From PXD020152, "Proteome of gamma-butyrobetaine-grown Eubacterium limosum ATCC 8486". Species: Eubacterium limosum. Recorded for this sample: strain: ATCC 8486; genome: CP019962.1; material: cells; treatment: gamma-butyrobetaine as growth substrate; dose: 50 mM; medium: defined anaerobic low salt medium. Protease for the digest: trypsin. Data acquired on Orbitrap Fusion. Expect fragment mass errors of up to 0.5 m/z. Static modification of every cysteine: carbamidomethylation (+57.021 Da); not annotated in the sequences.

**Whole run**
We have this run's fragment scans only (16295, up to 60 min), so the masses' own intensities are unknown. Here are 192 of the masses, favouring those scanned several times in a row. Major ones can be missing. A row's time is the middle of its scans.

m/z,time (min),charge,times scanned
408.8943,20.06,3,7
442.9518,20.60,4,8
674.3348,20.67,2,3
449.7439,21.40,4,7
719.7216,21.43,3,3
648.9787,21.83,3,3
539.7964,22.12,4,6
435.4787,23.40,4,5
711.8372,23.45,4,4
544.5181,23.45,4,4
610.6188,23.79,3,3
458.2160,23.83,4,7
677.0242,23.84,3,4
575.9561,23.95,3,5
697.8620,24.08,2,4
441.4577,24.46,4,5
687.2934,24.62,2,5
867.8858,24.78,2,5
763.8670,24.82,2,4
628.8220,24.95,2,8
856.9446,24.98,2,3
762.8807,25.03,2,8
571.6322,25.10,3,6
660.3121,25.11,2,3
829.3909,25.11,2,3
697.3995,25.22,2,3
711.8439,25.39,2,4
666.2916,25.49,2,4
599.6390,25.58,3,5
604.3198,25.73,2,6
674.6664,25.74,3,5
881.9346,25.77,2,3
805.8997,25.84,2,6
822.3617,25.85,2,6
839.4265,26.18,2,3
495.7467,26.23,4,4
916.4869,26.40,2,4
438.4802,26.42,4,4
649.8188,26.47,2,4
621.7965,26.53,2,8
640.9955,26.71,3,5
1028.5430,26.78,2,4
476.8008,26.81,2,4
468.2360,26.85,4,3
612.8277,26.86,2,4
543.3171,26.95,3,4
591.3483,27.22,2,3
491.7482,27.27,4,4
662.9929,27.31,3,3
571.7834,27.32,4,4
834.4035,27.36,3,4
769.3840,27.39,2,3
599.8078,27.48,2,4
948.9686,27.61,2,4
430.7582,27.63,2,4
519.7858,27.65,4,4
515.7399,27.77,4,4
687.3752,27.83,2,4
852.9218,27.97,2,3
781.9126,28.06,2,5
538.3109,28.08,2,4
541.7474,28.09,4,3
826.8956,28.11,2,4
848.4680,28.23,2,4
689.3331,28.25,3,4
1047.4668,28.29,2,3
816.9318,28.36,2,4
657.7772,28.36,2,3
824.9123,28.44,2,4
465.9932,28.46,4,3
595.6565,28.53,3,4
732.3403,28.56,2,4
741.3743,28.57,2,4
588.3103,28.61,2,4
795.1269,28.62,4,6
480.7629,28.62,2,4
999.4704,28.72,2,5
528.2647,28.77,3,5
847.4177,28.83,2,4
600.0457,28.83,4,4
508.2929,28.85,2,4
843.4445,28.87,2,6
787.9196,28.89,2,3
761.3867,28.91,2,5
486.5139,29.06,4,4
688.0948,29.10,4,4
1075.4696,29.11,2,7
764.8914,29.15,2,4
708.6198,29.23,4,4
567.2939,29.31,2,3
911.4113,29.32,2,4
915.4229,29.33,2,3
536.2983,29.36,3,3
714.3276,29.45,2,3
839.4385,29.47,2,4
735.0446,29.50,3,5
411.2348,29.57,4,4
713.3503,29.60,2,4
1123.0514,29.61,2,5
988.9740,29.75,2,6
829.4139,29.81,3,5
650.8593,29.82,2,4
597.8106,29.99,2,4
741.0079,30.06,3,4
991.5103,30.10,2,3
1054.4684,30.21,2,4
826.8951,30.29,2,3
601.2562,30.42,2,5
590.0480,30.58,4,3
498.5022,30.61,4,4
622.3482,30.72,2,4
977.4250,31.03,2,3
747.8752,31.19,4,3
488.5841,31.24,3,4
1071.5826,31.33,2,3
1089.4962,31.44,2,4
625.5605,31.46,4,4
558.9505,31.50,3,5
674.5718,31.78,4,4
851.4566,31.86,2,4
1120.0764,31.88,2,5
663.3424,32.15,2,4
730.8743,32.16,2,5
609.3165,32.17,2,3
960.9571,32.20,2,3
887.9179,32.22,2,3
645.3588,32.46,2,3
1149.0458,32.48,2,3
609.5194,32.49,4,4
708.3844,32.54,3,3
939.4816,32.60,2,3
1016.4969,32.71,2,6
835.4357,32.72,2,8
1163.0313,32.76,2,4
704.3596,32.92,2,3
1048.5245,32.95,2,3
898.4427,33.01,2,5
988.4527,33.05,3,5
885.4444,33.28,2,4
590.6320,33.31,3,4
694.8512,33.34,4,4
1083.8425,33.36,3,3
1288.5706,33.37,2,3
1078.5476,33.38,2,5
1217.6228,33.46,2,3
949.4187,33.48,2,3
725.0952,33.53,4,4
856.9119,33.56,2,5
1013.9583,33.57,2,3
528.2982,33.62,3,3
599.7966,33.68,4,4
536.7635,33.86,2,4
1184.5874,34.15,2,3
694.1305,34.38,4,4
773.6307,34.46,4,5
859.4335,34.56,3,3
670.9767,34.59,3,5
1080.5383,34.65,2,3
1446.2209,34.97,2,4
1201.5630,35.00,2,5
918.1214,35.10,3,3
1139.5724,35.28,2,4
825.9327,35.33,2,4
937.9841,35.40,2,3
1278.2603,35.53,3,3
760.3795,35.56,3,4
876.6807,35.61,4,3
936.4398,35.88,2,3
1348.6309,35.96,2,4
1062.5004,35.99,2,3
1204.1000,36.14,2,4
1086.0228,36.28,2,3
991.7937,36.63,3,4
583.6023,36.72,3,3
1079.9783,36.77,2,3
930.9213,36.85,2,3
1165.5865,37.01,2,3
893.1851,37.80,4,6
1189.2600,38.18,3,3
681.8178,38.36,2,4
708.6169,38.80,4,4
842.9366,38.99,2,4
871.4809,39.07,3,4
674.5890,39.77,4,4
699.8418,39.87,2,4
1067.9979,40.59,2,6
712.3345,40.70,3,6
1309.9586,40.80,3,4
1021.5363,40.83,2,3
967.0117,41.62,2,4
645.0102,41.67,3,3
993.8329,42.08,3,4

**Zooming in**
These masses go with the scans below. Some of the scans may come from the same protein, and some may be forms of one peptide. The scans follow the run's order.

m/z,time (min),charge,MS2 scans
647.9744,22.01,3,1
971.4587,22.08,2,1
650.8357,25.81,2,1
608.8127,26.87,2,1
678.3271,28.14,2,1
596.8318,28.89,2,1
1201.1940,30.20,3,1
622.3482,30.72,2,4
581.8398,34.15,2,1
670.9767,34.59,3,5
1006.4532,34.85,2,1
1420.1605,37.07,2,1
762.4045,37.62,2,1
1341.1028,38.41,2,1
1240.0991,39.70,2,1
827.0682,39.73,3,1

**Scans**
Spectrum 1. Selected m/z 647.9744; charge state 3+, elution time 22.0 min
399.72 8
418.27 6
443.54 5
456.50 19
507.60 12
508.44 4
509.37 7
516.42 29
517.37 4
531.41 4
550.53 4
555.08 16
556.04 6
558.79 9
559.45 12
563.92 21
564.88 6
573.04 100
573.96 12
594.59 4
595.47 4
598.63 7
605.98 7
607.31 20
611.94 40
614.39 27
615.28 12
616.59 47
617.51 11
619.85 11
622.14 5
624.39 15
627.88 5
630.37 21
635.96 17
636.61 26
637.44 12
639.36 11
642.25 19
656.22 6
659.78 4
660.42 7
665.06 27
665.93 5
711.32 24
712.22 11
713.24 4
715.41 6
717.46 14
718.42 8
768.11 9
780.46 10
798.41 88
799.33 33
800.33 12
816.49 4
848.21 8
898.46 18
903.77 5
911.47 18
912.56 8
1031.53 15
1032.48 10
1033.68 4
Candidates:
#1 NKEEITTSQISSDTCTK - 99%
Peak labels: 456.50: y8^2, 509.37: y4, 516.42: b9^2, 563.92: y10^2 or b10-H2O^2, 573.04: b10^2, 607.31: y5-NH3 or b11-H2O^2, 614.39: b5 or y11^2, 616.59: b11^2, 624.39: y5, 642.25: parent-H2O^3, 665.06: y12^2, 711.32: y6, 712.22: y6 M+1, 715.41: b6, 717.46: b13^2, 768.11: b14^2, 798.41: y7, 799.33: y7 M+1, 816.49: b7, 848.21: b15^2, 898.46: b16^2, 911.47: y8, 912.56: y8 M+1, 1031.53: b9, 1032.48: b9 M+1

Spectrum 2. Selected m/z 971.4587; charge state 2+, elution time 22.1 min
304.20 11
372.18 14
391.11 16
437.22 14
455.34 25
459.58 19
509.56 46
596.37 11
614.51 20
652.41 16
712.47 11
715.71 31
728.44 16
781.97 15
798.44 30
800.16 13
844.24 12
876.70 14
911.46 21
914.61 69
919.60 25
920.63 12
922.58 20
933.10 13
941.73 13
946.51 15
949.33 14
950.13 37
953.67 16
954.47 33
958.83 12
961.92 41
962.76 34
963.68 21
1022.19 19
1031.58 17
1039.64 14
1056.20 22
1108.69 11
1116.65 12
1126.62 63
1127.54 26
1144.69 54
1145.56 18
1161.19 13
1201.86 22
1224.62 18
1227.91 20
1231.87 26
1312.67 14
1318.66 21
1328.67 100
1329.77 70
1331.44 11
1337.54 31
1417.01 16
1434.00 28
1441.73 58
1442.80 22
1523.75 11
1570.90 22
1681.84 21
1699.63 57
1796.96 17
The same neutral mass as scan 1, in a different charge state and at about the same time. Recurring here: scan 1's b6, b9, y4, y7 and y8.
Candidates:
#1 NKEEITTSQISSDTCTK - 99%
Peak labels: 372.18: b3, 509.56: y4, 596.37: b5-H2O, 614.51: b5, 715.71: b6, 798.44: y7, 911.46: y8, 914.61: y16^2, 1031.58: b9, 1039.64: y9, 1108.69: y10-H2O, 1116.65: a10, 1126.62: y10, 1127.54: y10 M+1, 1144.69: b10, 1145.56: b10 M+1, 1231.87: b11, 1318.66: b12, 1328.67: y12, 1329.77: y12 M+1, 1434.00: b13, 1441.73: y13, 1442.80: y13 M+1, 1570.90: y14, 1681.84: y15-H2O, 1699.63: y15

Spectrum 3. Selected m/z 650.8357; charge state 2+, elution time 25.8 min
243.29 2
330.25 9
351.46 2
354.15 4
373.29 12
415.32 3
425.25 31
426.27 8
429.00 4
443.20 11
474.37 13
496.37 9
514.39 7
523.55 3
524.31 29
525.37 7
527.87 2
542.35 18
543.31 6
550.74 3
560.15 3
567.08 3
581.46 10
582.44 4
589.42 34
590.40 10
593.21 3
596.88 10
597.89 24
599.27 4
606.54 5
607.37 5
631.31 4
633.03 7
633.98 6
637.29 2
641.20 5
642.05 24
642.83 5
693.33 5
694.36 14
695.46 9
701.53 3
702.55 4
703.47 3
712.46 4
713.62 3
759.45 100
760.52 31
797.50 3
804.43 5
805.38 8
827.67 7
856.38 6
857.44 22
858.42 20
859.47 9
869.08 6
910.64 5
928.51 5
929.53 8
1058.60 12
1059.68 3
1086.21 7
Candidates:
#1 ELEAVGIDTPEK - 99%
Peak labels: 243.29: b2, 354.15: b3-H2O, 373.29: y3, 415.32: a4, 425.25: b4-H2O, 426.27: b4-H2O M+1, 443.20: b4, 474.37: y4, 514.39: a5, 524.31: b5-H2O, 525.37: b5-H2O M+1, 542.35: b5, 543.31: b5 M+1, 589.42: y5, 590.40: y5 M+1, 599.27: b6, 642.05: parent-H2O^2, 694.36: b7-H2O, 702.55: y6, 712.46: b7, 759.45: y7, 760.52: y7 M+1, 928.51: b9, 929.53: y9, 1058.60: y10, 1059.68: y10 M+1

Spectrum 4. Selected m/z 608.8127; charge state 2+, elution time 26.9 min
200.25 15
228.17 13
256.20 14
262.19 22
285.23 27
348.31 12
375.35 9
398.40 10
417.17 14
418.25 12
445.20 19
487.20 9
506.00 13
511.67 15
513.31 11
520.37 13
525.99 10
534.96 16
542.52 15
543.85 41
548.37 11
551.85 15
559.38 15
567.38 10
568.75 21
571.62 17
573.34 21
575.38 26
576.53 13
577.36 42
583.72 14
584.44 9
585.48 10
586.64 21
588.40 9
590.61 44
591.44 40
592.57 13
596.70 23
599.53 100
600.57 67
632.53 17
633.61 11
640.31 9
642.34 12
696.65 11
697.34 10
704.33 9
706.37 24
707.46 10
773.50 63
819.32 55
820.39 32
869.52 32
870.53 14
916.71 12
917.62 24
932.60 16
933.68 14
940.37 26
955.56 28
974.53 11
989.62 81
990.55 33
Candidates:
#1 NLGLDEAEISR - 99%
Peak labels: 200.25: a2, 228.17: b2, 262.19: y2, 285.23: b3, 375.35: y3, 398.40: b4, 513.31: b5, 551.85: y10^2, 575.38: y5, 576.53: y5 M+1, 599.53: parent-H2O^2, 642.34: b6, 704.33: y6, 819.32: y7, 820.39: y7 M+1, 932.60: y8, 955.56: b9, 989.62: y9, 990.55: y9 M+1

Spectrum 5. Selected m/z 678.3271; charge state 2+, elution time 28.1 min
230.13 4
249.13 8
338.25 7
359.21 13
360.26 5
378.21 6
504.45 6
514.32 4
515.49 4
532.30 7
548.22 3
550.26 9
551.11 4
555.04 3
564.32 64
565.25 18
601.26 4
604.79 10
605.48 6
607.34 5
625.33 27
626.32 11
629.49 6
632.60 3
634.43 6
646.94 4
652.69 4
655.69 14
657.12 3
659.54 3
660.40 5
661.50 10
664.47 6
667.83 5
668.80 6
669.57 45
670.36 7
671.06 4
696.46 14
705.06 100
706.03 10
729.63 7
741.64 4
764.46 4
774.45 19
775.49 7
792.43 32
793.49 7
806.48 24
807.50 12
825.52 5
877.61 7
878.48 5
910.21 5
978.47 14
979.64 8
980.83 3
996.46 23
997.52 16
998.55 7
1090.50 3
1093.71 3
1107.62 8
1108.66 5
Candidates:
#1 TFETAELPEYR - 99%
Peak labels: 249.13: b2, 338.25: y2, 378.21: b3, 532.30: b5-H2O, 550.26: b5, 564.32: y4, 565.25: y4 M+1, 660.40: y5-NH3, 669.57: parent-H2O^2, 764.46: a7, 774.45: b7-H2O, 775.49: b7-H2O M+1, 792.43: b7, 793.49: b7 M+1, 806.48: y6, 807.50: y6 M+1, 877.61: y7, 978.47: y8, 979.64: y8 M+1, 1090.50: y9-NH3, 1107.62: y9, 1108.66: y9 M+1

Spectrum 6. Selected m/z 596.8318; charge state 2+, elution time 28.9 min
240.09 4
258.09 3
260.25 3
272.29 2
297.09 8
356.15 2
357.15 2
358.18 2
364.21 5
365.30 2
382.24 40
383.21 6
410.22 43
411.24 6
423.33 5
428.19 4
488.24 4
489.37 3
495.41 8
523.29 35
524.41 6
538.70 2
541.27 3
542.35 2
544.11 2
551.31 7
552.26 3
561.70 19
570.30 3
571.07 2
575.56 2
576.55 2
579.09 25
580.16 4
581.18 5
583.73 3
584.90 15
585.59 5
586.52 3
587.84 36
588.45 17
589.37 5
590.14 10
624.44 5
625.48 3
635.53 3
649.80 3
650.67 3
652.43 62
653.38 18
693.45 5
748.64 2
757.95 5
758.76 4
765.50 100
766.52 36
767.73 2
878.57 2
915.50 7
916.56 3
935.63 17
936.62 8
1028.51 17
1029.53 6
Candidates:
#1 EQGIITQYIK - 99%
Peak labels: 240.09: b2-H2O, 258.09: b2, 260.25: y2, 297.09: b3-H2O, 410.22: b4-H2O, 423.33: y3, 428.19: b4, 523.29: b5-H2O, 541.27: b5, 551.31: y4, 552.26: y4 M+1, 587.84: parent-H2O^2, 624.44: b6-H2O, 652.43: y5, 653.38: y5 M+1, 765.50: y6, 766.52: y6 M+1, 878.57: y7, 915.50: b8-H2O, 935.63: y8, 936.62: y8 M+1, 1028.51: b9-H2O

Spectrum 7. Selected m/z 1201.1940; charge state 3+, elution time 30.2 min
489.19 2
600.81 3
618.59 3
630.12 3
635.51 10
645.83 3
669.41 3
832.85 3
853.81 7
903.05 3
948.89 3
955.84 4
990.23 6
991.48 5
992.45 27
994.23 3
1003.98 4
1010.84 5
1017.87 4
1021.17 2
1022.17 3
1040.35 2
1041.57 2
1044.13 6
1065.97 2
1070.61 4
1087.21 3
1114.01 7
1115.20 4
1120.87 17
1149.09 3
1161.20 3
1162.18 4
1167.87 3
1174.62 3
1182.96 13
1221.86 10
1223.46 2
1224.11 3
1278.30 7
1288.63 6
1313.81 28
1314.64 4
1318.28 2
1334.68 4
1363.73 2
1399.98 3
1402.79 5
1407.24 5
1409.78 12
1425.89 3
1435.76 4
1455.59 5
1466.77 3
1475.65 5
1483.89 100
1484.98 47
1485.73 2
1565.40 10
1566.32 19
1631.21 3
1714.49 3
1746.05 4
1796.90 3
Candidates:
#1 LETQYPGSVALSMGSCDVCGEAGCSRPLGEPCR with an M+1 precursor - 90%
Peak labels: 635.51: b5, 903.05: y16^2, 1221.86: y22^2, 1278.30: y23^2, 1288.63: y11, 1313.81: y24^2, 1483.89: y28^2, 1565.40: y29^2, 1796.90: b17

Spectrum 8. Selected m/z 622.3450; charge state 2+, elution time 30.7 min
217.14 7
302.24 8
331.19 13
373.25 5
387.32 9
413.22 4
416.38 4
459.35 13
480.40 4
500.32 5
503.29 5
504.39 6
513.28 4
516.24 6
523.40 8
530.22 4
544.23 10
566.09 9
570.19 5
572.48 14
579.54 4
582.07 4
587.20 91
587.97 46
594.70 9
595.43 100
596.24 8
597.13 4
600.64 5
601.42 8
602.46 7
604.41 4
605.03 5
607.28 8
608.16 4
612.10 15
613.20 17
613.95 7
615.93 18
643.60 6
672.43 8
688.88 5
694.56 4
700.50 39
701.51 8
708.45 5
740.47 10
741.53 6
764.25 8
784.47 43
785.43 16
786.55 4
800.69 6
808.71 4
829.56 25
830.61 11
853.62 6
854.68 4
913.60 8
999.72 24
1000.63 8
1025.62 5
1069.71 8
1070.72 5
Candidates:
#1 LMGLEGAIQGVR - 99%
Peak labels: 217.14: a2, 302.24: b3, 331.19: y3, 387.32: a4, 459.35: y4, 500.32: y10^2, 544.23: b5, 566.09: y11^2, 572.48: y5, 601.42: b6, 643.60: y6, 672.43: b7, 700.50: y7, 701.51: y7 M+1, 829.56: y8, 830.61: y8 M+1, 913.60: b9, 999.72: y10, 1000.63: y10 M+1, 1069.71: b11, 1070.72: b11 M+1

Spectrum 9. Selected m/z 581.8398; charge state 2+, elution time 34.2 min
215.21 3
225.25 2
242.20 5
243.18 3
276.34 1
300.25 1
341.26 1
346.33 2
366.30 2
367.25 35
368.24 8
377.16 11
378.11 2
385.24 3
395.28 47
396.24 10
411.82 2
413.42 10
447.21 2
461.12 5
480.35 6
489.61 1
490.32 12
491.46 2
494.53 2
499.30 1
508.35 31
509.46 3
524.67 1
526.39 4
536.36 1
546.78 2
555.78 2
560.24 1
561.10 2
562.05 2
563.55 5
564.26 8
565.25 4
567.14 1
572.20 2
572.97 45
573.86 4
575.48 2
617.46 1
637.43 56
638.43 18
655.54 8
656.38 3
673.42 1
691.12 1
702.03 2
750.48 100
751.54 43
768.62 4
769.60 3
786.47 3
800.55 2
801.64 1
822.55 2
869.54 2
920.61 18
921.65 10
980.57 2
Candidates:
#1 EIGIIFLTEK - 99%
Peak labels: 215.21: a2, 243.18: b2, 377.16: y3, 378.11: y3 M+1, 385.24: a4, 395.28: b4-H2O, 396.24: b4-H2O M+1, 413.42: b4, 490.32: y4, 491.46: y4 M+1, 508.35: b5-H2O, 509.46: b5-H2O M+1, 526.39: b5, 572.97: parent-H2O^2, 637.43: y5, 638.43: y5 M+1, 655.54: b6-H2O, 656.38: b6-H2O M+1, 750.48: y6, 751.54: y6 M+1, 768.62: b7-H2O, 786.47: b7, 920.61: y8, 921.65: y8 M+1

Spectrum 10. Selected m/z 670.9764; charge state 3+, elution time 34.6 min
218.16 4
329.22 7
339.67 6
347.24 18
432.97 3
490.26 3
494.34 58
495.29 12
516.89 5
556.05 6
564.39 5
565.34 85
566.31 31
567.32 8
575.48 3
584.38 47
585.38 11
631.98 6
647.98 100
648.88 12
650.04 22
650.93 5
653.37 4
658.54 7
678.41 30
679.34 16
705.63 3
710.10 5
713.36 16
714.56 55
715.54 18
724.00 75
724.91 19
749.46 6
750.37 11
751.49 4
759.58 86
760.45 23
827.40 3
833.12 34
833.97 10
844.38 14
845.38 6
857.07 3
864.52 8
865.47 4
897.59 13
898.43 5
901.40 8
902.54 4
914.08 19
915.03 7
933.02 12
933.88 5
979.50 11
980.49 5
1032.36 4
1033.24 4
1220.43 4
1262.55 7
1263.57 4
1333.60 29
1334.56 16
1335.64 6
Candidates:
#1 AINDGLEMGMDDAIAFEAK - 99%
Peak labels: 218.16: y2, 329.22: y3-H2O, 339.67: y6^2, 347.24: y3, 432.97: y8^2, 490.26: y9^2, 494.34: y4, 495.29: y4 M+1, 516.89: b10^2, 556.05: y10^2, 565.34: y5, 566.31: y5 M+1, 575.48: y11-H2O^2, 584.38: b6 or y11^2, 631.98: b12^2, 650.04: y12^2, 678.41: y6, 679.34: y6 M+1, 713.36: b7, 714.56: y13^2, 724.00: b14^2, 749.46: y7, 750.37: b15-H2O^2, 759.58: b15^2, 827.40: b8-NH3, 833.12: b16^2, 844.38: b8, 845.38: b8 M+1, 857.07: y16^2, 864.52: y8, 865.47: y8 M+1, 897.59: b17^2, 901.40: b9, 902.54: b9 M+1, 914.08: y17^2, 933.02: b18^2, 979.50: y9, 980.49: y9 M+1, 1032.36: b10, 1262.55: b12, 1263.57: b12 M+1, 1333.60: b13, 1334.56: b13 M+1

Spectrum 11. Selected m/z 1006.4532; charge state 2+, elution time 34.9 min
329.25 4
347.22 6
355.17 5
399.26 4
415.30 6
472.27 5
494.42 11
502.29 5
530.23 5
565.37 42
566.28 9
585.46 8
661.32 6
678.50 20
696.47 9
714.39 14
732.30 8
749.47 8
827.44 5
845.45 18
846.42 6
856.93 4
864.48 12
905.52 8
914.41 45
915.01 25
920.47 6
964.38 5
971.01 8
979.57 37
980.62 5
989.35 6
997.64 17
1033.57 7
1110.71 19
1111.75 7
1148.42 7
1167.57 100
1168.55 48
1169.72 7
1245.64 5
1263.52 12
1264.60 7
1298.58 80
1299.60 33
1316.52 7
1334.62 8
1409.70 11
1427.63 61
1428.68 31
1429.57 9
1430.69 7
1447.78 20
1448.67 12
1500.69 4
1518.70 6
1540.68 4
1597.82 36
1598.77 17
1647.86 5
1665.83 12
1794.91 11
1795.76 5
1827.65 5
Relative to scan 10, this peptide measures about 0.98 Da heavier. The peaks in common include that scan's y4, y5, y6, y7, y8, y9, y16^2 and y17^2.
Candidates:
#1 AIN(+0.98)DGLEMGMDDAIAFEAK - 95%
Peak labels: 329.25: y3-H2O, 347.22: y3, 415.30: b4, 472.27: b5, 494.42: y4, 565.37: y5, 566.28: y5 M+1, 585.46: b6, 678.50: y6, 696.47: b7-H2O, 714.39: b7, 749.47: y7, 827.44: b8-H2O, 845.45: b8, 856.93: y16^2, 864.48: y8, 905.52: y17-H2O^2, 914.41: y17^2, 971.01: y18^2, 979.57: y9, 980.62: y9 M+1, 997.64: parent-H2O^2, 1033.57: b10, 1110.71: y10, 1111.75: y10 M+1, 1148.42: b11, 1167.57: y11, 1168.55: y11 M+1, 1245.64: b12-H2O, 1263.52: b12, 1264.60: b12 M+1, 1298.58: y12, 1299.60: y12 M+1, 1316.52: b13-H2O, 1334.62: b13, 1409.70: y13-H2O, 1427.63: y13, 1428.68: y13 M+1, 1447.78: b14, 1448.67: b14 M+1, 1500.69: b15-H2O, 1518.70: b15, 1540.68: y14, 1597.82: y15, 1598.77: y15 M+1, 1647.86: b16-H2O, 1665.83: b16, 1794.91: b17, 1795.76: b17 M+1

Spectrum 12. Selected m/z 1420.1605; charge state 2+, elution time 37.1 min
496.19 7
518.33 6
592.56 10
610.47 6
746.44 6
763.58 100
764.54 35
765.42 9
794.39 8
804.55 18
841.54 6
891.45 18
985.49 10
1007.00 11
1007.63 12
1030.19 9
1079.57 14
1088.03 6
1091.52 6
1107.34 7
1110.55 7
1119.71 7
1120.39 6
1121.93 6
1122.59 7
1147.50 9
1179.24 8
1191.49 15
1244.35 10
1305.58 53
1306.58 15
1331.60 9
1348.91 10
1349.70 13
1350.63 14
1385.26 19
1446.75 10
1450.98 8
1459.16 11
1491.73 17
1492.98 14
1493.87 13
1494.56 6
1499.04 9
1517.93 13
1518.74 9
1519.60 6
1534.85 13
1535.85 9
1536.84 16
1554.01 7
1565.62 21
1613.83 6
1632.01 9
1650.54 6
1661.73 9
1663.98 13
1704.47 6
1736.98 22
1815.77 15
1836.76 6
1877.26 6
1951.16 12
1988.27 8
Candidates:
#1 DAEMIIMGDDSGLSVDALDGAPGIYSAR - 90%
Peak labels: 496.19: y4, 763.58: y7, 764.54: y7 M+1, 804.55: b7, 891.45: y9, 1091.52: b10, 1119.71: y11, 1305.58: y13, 1306.58: y13 M+1, 1491.73: y15, 1534.85: b15, 1535.85: b15 M+1, 1661.73: y17, 1815.77: b18-H2O

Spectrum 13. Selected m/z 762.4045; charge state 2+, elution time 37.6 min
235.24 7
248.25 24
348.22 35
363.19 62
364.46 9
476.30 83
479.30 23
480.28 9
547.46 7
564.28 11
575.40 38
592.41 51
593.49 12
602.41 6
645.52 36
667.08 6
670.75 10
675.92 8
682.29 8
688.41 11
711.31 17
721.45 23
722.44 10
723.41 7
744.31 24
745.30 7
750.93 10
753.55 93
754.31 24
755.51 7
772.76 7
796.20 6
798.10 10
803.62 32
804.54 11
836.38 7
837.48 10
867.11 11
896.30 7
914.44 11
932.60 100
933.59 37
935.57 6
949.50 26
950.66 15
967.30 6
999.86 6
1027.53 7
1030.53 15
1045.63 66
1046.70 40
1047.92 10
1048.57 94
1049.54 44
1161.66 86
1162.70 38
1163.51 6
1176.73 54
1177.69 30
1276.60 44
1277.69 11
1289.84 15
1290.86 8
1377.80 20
Candidates:
#1 AYLMIEDLVLDTK - 99%
Peak labels: 235.24: b2, 248.25: y2, 348.22: b3, 363.19: y3, 476.30: y4, 479.30: b4, 480.28: b4 M+1, 564.28: a5, 575.40: y5, 592.41: b5, 593.49: b5 M+1, 645.52: y11^2, 688.41: y6, 721.45: b6, 722.44: b6 M+1, 753.55: parent-H2O^2, 803.62: y7, 804.54: y7 M+1, 836.38: b7, 914.44: y8-H2O, 932.60: y8, 933.59: y8 M+1, 949.50: b8, 950.66: b8 M+1, 1027.53: y9-H2O, 1030.53: b9-H2O, 1045.63: y9, 1046.70: y9 M+1, 1048.57: b9, 1049.54: b9 M+1, 1161.66: b10, 1162.70: b10 M+1, 1176.73: y10, 1177.69: y10 M+1, 1276.60: b11, 1277.69: b11 M+1, 1289.84: y11, 1290.86: y11 M+1, 1377.80: b12

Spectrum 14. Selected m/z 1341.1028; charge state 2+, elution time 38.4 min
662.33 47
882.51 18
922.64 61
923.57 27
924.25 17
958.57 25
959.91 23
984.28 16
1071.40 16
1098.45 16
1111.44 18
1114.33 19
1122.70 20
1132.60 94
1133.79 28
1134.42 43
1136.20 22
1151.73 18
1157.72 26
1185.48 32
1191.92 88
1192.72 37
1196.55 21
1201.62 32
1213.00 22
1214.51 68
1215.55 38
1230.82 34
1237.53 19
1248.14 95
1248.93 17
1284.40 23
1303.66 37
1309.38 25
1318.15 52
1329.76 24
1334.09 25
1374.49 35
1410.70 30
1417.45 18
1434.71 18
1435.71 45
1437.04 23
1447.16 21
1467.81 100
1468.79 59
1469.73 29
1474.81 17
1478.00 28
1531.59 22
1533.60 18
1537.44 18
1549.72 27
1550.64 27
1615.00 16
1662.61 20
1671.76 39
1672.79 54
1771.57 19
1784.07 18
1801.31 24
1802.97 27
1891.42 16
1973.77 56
Candidates:
#1 IADDFM(+15.99)GDEGFGYDPLFIVEETGK - 99%
Peak labels: 662.33: y6, 922.64: y8, 923.57: y8 M+1, 958.57: y17^2, 1132.60: y10, 1133.79: y10 M+1, 1134.42: y20^2, 1191.92: y21^2, 1196.55: b11-H2O, 1214.51: b11, 1215.55: b11 M+1, 1410.70: y12, 1434.71: b13, 1467.81: y13, 1468.79: y13 M+1, 1531.59: b14-H2O, 1549.72: b14, 1550.64: b14 M+1, 1615.00: y14, 1671.76: y15

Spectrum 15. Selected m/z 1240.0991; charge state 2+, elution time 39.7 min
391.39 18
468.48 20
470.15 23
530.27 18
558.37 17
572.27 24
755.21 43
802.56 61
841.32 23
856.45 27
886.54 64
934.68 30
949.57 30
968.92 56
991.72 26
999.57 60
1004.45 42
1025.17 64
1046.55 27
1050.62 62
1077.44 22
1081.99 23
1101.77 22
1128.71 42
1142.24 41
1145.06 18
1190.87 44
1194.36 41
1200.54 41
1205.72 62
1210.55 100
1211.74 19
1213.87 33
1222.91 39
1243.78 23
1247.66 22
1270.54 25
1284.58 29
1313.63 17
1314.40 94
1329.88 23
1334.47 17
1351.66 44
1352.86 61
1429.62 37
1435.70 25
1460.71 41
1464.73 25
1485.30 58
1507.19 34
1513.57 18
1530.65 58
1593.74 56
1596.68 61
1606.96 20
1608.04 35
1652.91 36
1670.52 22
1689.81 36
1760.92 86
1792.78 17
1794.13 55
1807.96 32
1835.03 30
Candidates:
#1 DMGIDIQIIEDGETFEDNALIK - 90%
Peak labels: 558.37: y5, 802.56: y7, 886.54: b8, 949.57: y8, 999.57: b9, 1050.62: y9, 1128.71: b10, 1243.78: b11, 1351.66: y12, 1429.62: b13, 1530.65: b14, 1593.74: y14, 1835.03: y16

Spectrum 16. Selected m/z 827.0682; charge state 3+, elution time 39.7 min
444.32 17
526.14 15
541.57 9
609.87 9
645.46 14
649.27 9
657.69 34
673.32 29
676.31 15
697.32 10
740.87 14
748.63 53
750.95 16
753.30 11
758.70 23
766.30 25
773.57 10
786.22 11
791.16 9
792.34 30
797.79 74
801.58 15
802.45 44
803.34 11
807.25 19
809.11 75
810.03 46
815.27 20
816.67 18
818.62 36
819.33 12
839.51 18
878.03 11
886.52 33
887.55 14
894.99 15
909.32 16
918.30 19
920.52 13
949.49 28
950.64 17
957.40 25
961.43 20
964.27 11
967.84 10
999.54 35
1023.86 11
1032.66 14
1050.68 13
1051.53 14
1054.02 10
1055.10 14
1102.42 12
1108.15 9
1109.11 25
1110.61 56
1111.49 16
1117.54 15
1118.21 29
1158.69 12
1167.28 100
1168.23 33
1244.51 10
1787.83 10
Same neutral mass as scan 15, at another charge and at about the same time. Recurring here: scan 15's b8, b9, y7, y8 and y9.
Candidates:
#1 DMGIDIQIIEDGETFEDNALIK - 99%
Peak labels: 444.32: y4, 609.87: y11-H2O^2, 645.46: b6, 673.32: y6, 676.31: y12^2, 740.87: y13^2, 797.79: y14^2, 802.45: y7, 803.34: y7 M+1, 839.51: b15^2, 886.52: b8, 887.55: b8 M+1, 894.99: b16-H2O^2, 918.30: y16^2, 949.49: y8, 950.64: y8 M+1, 961.43: b17^2, 999.54: b9, 1050.68: y9, 1054.02: b19^2, 1108.15: y20-H2O^2, 1110.61: b20^2 or b10-H2O, 1117.54: y20^2, 1167.28: b21^2

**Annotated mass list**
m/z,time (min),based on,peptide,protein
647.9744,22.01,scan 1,NKEEITTSQISSDTCTK,DegV family protein (A0AAC9W1V8)
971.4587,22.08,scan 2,NKEEITTSQISSDTCTK,DegV family protein (A0AAC9W1V8)
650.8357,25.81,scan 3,ELEAVGIDTPEK,Competence protein TfoX (A0AAC9QU70)
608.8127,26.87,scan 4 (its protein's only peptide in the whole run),NLGLDEAEISR,Energy-coupling factor transporter ATP-binding protein EcfA2 (A0AAC9QT42) (rests on one peptide)
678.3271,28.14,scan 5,TFETAELPEYR,DUF2284 domain-containing protein (A0ABT5UU14)
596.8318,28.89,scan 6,EQGIITQYIK,ATPase (A0A0U3FFA0)
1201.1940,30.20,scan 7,LETQYPGSVALSMGSCDVCGEAGCSRPLGEPCR with an M+1 precursor,a variant or close relative of DUF2284 domain-containing protein (A0ABT5UU14)
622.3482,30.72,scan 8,LMGLEGAIQGVR,Competence protein TfoX (A0AAC9QU70)
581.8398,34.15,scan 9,EIGIIFLTEK,ATPase (A0A0U3FFA0)
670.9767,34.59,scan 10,AINDGLEMGMDDAIAFEAK,short-chain-enoyl-CoA hydratase (A0AAC9QRI4)
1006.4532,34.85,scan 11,AIN(+0.98)DGLEMGMDDAIAFEAK,short-chain-enoyl-CoA hydratase (A0AAC9QRI4)
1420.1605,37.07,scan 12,DAEMIIMGDDSGLSVDALDGAPGIYSAR,dITP/XTP pyrophosphatase (A0AAC9W3I1)
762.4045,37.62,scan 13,AYLMIEDLVLDTK,ATPase (A0A0U3FFA0)
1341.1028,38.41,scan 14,IADDFM(+15.99)GDEGFGYDPLFIVEETGK,dITP/XTP pyrophosphatase (A0AAC9W3I1)
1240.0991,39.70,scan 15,DMGIDIQIIEDGETFEDNALIK,dITP/XTP pyrophosphatase (A0AAC9W3I1)
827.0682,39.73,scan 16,DMGIDIQIIEDGETFEDNALIK,dITP/XTP pyrophosphatase (A0AAC9W3I1)

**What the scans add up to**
- Scans 3 and 8: 2 peptides of Competence protein TfoX (B2M23_08870, A0AAC9QU70). These scans cover residues 17-28 and 53-64 of its 83 residues.
- Scans 5 and 7: 2 peptides of DUF2284 domain-containing protein (PTZ04_12075, A0ABT5UU14) or of its close relatives.
- Scans 6, 9 and 13: 3 peptides of ATPase (B2M23_18740, A0A0U3FFA0). These scans cover residues 44-66 and 86-95 of its 100 residues.
- Scans 12, 14, 15 and 16: 3 peptides of dITP/XTP pyrophosphatase (B2M23_12445, A0AAC9W3I1). These scans cover residues 32-53, 63-90 and 145-168 of its 199 residues.